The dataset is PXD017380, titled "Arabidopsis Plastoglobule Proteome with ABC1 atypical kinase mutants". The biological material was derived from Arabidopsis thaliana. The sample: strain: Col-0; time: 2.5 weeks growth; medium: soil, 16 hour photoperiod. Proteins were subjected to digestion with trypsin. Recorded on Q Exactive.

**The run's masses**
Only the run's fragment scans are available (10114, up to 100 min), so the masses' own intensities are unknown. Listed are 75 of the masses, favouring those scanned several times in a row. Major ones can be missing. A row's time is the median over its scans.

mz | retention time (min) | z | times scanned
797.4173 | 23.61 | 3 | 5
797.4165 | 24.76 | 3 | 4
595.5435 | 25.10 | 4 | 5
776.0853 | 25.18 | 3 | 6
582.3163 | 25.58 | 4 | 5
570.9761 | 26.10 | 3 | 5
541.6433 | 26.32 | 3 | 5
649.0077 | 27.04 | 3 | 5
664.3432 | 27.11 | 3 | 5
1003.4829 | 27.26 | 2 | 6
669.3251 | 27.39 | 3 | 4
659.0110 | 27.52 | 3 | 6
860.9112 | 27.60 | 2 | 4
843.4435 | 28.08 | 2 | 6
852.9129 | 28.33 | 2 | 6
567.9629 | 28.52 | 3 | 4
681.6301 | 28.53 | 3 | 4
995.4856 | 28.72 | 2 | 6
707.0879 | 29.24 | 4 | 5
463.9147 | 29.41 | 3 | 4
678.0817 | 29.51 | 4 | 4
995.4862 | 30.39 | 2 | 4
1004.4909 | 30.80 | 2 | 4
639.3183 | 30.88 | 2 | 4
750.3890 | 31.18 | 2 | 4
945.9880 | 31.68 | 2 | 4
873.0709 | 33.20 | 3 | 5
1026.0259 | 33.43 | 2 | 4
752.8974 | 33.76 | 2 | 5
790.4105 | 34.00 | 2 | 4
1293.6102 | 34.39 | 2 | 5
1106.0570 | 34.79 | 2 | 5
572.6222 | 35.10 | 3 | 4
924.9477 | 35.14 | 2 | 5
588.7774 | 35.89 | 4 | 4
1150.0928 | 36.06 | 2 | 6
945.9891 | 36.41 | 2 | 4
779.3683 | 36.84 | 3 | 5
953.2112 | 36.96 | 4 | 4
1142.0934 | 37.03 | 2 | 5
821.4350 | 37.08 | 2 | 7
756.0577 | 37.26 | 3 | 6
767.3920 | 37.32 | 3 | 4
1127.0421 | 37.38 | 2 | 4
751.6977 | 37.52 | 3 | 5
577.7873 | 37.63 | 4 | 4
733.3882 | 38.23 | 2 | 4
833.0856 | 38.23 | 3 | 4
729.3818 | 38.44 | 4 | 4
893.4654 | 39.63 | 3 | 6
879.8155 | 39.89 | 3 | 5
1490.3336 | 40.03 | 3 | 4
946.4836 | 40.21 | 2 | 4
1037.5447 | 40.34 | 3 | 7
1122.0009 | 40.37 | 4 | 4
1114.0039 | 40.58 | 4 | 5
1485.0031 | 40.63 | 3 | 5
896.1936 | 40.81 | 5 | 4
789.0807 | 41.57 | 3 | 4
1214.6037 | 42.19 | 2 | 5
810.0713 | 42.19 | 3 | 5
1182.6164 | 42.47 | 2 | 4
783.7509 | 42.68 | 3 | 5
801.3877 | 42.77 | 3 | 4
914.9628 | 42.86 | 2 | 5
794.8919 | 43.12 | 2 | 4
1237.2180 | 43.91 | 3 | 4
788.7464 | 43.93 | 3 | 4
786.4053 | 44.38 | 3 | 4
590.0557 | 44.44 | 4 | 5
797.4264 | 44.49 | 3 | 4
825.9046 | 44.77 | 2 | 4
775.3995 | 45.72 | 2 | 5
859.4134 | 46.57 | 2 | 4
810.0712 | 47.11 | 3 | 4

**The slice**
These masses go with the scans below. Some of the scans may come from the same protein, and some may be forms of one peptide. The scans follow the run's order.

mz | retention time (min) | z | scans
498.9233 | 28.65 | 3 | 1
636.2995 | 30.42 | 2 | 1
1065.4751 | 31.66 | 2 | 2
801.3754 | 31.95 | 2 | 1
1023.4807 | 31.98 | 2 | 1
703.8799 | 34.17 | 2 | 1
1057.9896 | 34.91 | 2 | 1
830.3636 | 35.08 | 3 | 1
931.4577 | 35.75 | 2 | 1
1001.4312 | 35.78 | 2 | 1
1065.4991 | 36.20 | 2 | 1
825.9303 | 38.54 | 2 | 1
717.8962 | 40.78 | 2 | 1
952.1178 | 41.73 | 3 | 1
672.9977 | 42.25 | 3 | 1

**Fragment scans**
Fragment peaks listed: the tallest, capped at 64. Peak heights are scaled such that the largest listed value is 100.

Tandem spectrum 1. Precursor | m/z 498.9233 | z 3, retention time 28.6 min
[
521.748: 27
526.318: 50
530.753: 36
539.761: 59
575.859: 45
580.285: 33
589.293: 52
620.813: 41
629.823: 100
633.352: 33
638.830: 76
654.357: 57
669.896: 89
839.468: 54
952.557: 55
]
Interpreted peaks: y(11)-H2O²⁺ (629.82) | y(11)²⁺ (638.83) | y(9)²⁺ (539.76) | y(10)²⁺ (589.29) | y(9)-H2O²⁺ (530.75) | y(10)-H2O²⁺ (580.29)
Leading candidate: AFVVHELKDDLGK with an aluminium ion in place of three protons (+23.958 Da) (unlocalised) [0.40]

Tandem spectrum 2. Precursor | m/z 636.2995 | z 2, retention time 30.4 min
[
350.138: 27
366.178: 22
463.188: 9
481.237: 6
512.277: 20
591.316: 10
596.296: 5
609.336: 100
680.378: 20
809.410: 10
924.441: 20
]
Interpreted peaks: y(6) (609.34) | int. PPGN (366.18) | y(7) (680.38) | y(9) (924.44) | y(5) (512.28) | y(8) (809.41) | b(4) (463.19)
Leading candidate: (ac)-ASFDEAPPGNPK [0.90]

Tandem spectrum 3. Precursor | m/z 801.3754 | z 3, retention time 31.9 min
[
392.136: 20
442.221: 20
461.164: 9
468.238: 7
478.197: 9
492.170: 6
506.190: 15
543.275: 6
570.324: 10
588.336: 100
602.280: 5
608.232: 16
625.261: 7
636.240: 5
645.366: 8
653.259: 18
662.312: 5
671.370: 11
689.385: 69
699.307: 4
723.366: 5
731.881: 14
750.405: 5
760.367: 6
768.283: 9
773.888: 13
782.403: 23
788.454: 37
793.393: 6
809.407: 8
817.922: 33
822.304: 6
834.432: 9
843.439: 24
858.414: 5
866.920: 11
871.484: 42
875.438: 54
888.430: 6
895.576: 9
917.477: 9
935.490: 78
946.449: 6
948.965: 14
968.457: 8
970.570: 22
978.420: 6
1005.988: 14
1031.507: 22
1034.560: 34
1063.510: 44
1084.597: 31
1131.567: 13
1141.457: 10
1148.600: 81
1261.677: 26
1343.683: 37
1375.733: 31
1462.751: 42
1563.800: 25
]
Interpreted peaks: y(5) (588.34) | y(10) (1148.60) | y(8) (935.49) | y(6) (689.39) | y(16)²⁺ (875.44) | y(19)²⁺ (1063.51) | y(8)-CH4SO (871.48) | y(13) (1462.75) | y(7) (788.45) | y(9) (1034.56) | y(15)²⁺ (817.92) | y(12) (1375.73) | y(10)-CH4SO (1084.60) | y(11) (1261.68) | y(14) (1563.80) | y(16)-CH4SO²⁺ (843.44) | y(14)²⁺ (782.40) | y(19)-CH4SO²⁺ (1031.51) | b(5) (653.26) | b(4) (506.19) | y(13)²⁺ (731.88) | y(18)²⁺ (1005.99) | y(17)²⁺ (948.97) | y(10)-NH3 (1131.57) | y(14)-NH3²⁺ (773.89) | y(6)-H2O (671.37) | y(16)-NH3²⁺ (866.92) | b(10) (1141.46) | y(5)-H2O (570.32) | y(8)-H2O (917.48) | b(6) (768.28) | a(4) (478.20) | y(15)-NH3²⁺ (809.41) | a(5) (625.26) | y(8)²⁺ (468.24) | b(7)-NH3 (822.30) | int. DNFD (492.17) | y(14)-CH4SO²⁺ (750.41) | b(5)-NH3 (636.24) | y(13)-NH3²⁺ (723.37)
Leading candidate: FEDNFDATSNLNVM(ox)VTPTDKK [0.99]

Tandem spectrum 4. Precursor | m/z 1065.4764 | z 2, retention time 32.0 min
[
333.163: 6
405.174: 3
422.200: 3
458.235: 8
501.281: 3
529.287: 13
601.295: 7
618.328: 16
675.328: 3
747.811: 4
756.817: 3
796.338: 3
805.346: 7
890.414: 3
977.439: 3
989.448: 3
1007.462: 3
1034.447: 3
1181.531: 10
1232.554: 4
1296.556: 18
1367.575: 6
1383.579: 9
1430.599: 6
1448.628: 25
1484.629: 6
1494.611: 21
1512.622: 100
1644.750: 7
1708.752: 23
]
Interpreted peaks: b(14) (1512.62) | b(14)-CH4SO (1448.63) | b(16) (1708.75) | b(14)-H2O (1494.61) | b(12) (1296.56) | y(6) (618.33) | b(11) (1181.53) | b(13) (1383.58) | b(16)-CH4SO (1644.75) | y(6)-NH3 (601.30) | b(15)²⁺ (805.35) | a(14) (1484.63) | b(12)-CH4SO (1232.55) | b(14)-H2O²⁺ (747.81) | b(15)-H2O²⁺ (796.34) | y(4) (422.20) | y(4)-NH3 (405.17) | b(8) (890.41) | b(10) (1034.45) | b(9) (977.44) | b(14)²⁺ (756.82)
Leading candidate: KAQEAM(ox)QSSGFDSEPVFNAA [0.90]

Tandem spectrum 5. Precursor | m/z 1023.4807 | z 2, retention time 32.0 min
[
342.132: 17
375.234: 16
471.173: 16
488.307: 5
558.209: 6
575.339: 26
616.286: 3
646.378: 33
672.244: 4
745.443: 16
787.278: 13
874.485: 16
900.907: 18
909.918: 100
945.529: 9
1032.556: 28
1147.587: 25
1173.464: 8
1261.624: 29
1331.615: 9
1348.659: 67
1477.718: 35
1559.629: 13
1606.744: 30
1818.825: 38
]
Interpreted peaks: y(17)²⁺ (909.92) | y(13) (1348.66) | y(17) (1818.83) | y(14) (1477.72) | y(6) (646.38) | y(15) (1606.74) | y(12) (1261.62) | y(10) (1032.56) | y(5) (575.34) | y(11) (1147.59) | y(17)-H2O²⁺ (900.91) | int. PDE (342.13) | y(8) (874.49) | int. PDEE (471.17) | y(7) (745.44) | y(13)-NH3 (1331.62) | y(9) (945.53) | y(4) (488.31) | int. PDEESN (672.24)
Leading candidate: LNPDEESNDSAEVASIDIK [0.99]

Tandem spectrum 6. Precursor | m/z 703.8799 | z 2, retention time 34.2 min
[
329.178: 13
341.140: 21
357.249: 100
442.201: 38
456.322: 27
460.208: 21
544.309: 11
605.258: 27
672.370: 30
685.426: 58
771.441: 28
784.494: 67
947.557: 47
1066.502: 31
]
Interpreted peaks: y(3) (357.25) | y(7) (784.49) | y(6) (685.43) | y(8) (947.56) | b(5)-H2O (442.20) | b(6)-H2O (605.26) | y(4) (456.32) | b(5) (460.21) | y(10)-H2O²⁺ (544.31)
Leading candidate: (ac)-ATSGTYVTQVPLK [0.90]

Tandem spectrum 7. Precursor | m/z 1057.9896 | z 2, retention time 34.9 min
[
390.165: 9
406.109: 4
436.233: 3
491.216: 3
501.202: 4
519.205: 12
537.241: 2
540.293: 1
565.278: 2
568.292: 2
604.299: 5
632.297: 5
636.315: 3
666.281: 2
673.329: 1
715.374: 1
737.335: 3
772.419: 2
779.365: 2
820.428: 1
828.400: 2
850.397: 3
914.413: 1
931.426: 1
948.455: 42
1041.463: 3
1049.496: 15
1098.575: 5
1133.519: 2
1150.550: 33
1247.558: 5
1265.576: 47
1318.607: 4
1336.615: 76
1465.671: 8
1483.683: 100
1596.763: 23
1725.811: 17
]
Interpreted peaks: y(13) (1483.68) | y(12) (1336.62) | y(11) (1265.58) | y(8) (948.46) | y(10) (1150.55) | y(14) (1596.76) | y(15) (1725.81) | y(9) (1049.50) | b(3) (390.17) | y(13)-H2O (1465.67) | y(11)-H2O (1247.56) | b(5) (632.30) | a(5) (604.30) | y(12)-H2O (1318.61) | b(4)-H2O (501.20) | y(5) (636.32) | y(3) (436.23) | b(7) (850.40) | y(10)-NH3 (1133.52) | y(4) (565.28) | b(6) (779.37) | int. M(ox)ELF (537.24) | y(8)-NH3 (931.43)
Leading candidate: IEM(ox)ELFADTTPNTAENFR [0.99]

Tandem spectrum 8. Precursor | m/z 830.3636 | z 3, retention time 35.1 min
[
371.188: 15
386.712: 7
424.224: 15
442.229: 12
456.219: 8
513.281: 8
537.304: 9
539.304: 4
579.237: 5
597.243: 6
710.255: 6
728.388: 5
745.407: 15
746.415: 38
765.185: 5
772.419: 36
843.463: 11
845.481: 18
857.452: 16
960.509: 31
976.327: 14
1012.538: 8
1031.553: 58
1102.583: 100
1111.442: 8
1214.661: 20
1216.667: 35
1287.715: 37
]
Interpreted peaks: none
Leading candidate: none found

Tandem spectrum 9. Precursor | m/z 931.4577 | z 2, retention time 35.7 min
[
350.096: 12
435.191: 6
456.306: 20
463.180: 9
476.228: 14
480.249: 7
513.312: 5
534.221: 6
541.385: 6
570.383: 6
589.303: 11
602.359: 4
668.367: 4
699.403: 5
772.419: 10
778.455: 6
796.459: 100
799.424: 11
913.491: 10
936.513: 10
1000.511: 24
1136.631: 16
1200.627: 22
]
Interpreted peaks: y(8) (796.46) | y(10) (1000.51) | y(12) (1200.63) | y(12)-CH4SO (1136.63) | b(3) (350.10) | y(10)-CH4SO (936.51) | b(4) (463.18) | b(5) (534.22) | a(4) (435.19) | y(8)-H2O (778.46) | y(7) (699.40) | y(6) (602.36)
Leading candidate: M(ox)SDLAQSLGM(ox)PPGLDGLK [0.90]

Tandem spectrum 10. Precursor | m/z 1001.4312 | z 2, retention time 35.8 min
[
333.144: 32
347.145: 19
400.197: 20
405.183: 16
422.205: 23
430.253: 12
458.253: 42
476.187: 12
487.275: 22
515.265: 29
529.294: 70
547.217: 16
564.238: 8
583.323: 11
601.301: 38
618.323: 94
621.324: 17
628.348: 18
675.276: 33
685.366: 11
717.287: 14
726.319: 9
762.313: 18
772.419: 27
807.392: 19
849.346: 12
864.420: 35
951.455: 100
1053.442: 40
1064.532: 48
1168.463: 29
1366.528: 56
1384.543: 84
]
Relative to scan 4, this peptide measures about 128.09 Da lighter. Recurring here: that scan's y(4) and y(6). Shifted by that mass: scan 4's b(8) to 762.31 (b(7) here), b(9) to 849.35 (b(8) here), b(11) to 1053.44 (b(10) here), b(12) to 1168.46 (b(11) here), b(14) to 1384.54 (b(13) here).
Interpreted peaks: y(6) (618.32) | b(13) (1384.54) | b(13)-H2O (1366.53) | b(10) (1053.44) | y(6)-NH3 (601.30) | b(6) (675.28) | b(11) (1168.46) | y(4) (422.21) | b(7) (762.31) | b(5) (547.22) | y(4)-NH3 (405.18) | b(8) (849.35)
Leading candidate: AQEAM(ox)QSSGFDSEPVFNAA [0.90]

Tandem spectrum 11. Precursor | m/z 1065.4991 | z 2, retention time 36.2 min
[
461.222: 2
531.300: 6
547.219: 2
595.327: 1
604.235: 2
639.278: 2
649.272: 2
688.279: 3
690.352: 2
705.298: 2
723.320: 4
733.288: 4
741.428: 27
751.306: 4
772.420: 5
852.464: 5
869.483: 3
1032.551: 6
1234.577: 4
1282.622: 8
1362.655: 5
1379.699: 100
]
Interpreted peaks: y(12) (1379.70) | y(7) (741.43) | y(9) (1032.55) | y(8)-NH3 (852.46) | y(12)-NH3 (1362.66) | b(7) (751.31) | b(7)-H2O (733.29) | y(8) (869.48) | int. PSYYQ (639.28) | b(6)-H2O (547.22) | y(12)²⁺ (690.35)
Leading candidate: FDSGTGWPSYYQPIGNNVK [0.90]

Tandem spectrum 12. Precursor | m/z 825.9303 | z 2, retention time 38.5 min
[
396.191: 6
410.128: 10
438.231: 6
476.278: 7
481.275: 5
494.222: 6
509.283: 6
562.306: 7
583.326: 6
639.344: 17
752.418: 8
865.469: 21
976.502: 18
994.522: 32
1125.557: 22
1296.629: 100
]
Interpreted peaks: y(11) (1296.63) | y(8) (994.52) | y(9) (1125.56) | y(8)-H2O (976.50) | y(5) (639.34) | y(6) (752.42) | y(4) (476.28)
Leading candidate: AGILGNMQNLYETVK [0.90]

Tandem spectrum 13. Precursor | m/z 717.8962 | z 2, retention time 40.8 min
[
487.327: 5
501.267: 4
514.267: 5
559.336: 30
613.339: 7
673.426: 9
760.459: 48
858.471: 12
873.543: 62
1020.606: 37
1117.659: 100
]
Interpreted peaks: y(10) (1117.66) | y(8) (873.54) | y(7) (760.46) | y(9) (1020.61) | y(10)²⁺ (559.34) | y(6) (673.43) | y(4) (487.33)
Leading candidate: WMPFISSVQVLK [0.99]

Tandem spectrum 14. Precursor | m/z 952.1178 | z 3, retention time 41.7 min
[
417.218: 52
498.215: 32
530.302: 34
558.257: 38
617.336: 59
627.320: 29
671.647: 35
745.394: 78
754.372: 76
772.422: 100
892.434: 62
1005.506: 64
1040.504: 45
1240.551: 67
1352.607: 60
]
Interpreted peaks: y(6) (745.39) | b(7) (754.37) | y(8) (1005.51) | y(7) (892.43) | y(5) (617.34) | y(3) (417.22) | b(10) (1040.50) | y(4) (530.30)
Leading candidate: KDDPNAISQAEAAYDM(ox)LLM(ox)QSLNQR [0.90]

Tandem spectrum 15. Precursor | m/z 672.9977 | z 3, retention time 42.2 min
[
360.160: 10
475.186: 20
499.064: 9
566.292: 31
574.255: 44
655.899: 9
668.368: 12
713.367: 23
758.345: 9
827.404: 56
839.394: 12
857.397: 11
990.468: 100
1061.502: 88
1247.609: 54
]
Interpreted peaks: y(7) (990.47) | y(8) (1061.50) | y(6) (827.40) | y(10) (1247.61) | b(5) (574.26) | y(4) (566.29) | y(5) (713.37) | b(4) (475.19) | b(8)-H2O (839.39) | b(8) (857.40) | b(3) (360.16)
Leading candidate: MEVDVPVSVAYNFYLDR [0.99]

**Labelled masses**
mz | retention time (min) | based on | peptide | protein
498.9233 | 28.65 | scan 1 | AFVVHELKDDLGK with an aluminium ion in place of three protons (+23.958 Da); the site is not settled (only a guess) | CSD2, if the peptide is right
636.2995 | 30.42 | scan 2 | (ac)-ASFDEAPPGNPK | CYTC-2
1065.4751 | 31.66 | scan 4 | KAQEAM(ox)QSSGFDSEPVFNAA | CAS
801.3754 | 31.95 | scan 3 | FEDNFDATSNLNVM(ox)VTPTDKK | PSBP1
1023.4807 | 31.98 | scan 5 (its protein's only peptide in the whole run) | LNPDEESNDSAEVASIDIK | F14K14.16 (rests on one peptide)
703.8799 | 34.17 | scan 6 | (ac)-ATSGTYVTQVPLK | hypothetical protein (A0A7G2EQP0)
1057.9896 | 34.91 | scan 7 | IEM(ox)ELFADTTPNTAENFR | CYP18-4
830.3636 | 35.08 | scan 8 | unassigned | -
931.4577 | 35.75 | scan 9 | M(ox)SDLAQSLGM(ox)PPGLDGLK | At4g30620
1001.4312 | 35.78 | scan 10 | AQEAM(ox)QSSGFDSEPVFNAA | CAS
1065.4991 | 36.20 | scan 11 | FDSGTGWPSYYQPIGNNVK | MSRB1
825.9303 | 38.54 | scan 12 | AGILGNMQNLYETVK | At4g30620
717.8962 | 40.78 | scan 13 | WMPFISSVQVLK | Polyketide cyclase/dehydrase and lipid transport superfamily protein (Q94K52)
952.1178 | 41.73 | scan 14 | KDDPNAISQAEAAYDM(ox)LLM(ox)QSLNQR | Protein CHAPERONE-LIKE PROTEIN OF POR1, chloroplastic (A0A654EUN3)
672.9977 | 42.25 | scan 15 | MEVDVPVSVAYNFYLDR | Polyketide cyclase/dehydrase and lipid transport superfamily protein (Q94K52)

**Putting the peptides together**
- Scans 4 and 10: 2 peptides of Calcium sensing receptor, chloroplastic (CAS, Q9FN48). These scans cover residues 134-153 of its 387 residues.
- Scans 9 and 12: 2 peptides of Nucleoid-associated protein At4g30620, chloroplastic (At4g30620, Q9M098). These scans cover residues 68-82 and 163-180 of its 180 residues.
- Scans 13 and 15: 2 peptides of Polyketide cyclase/dehydrase and lipid transport superfamily protein (At1g02475, Q94K52). These scans cover residues 83-99 and 105-116 of its 219 residues.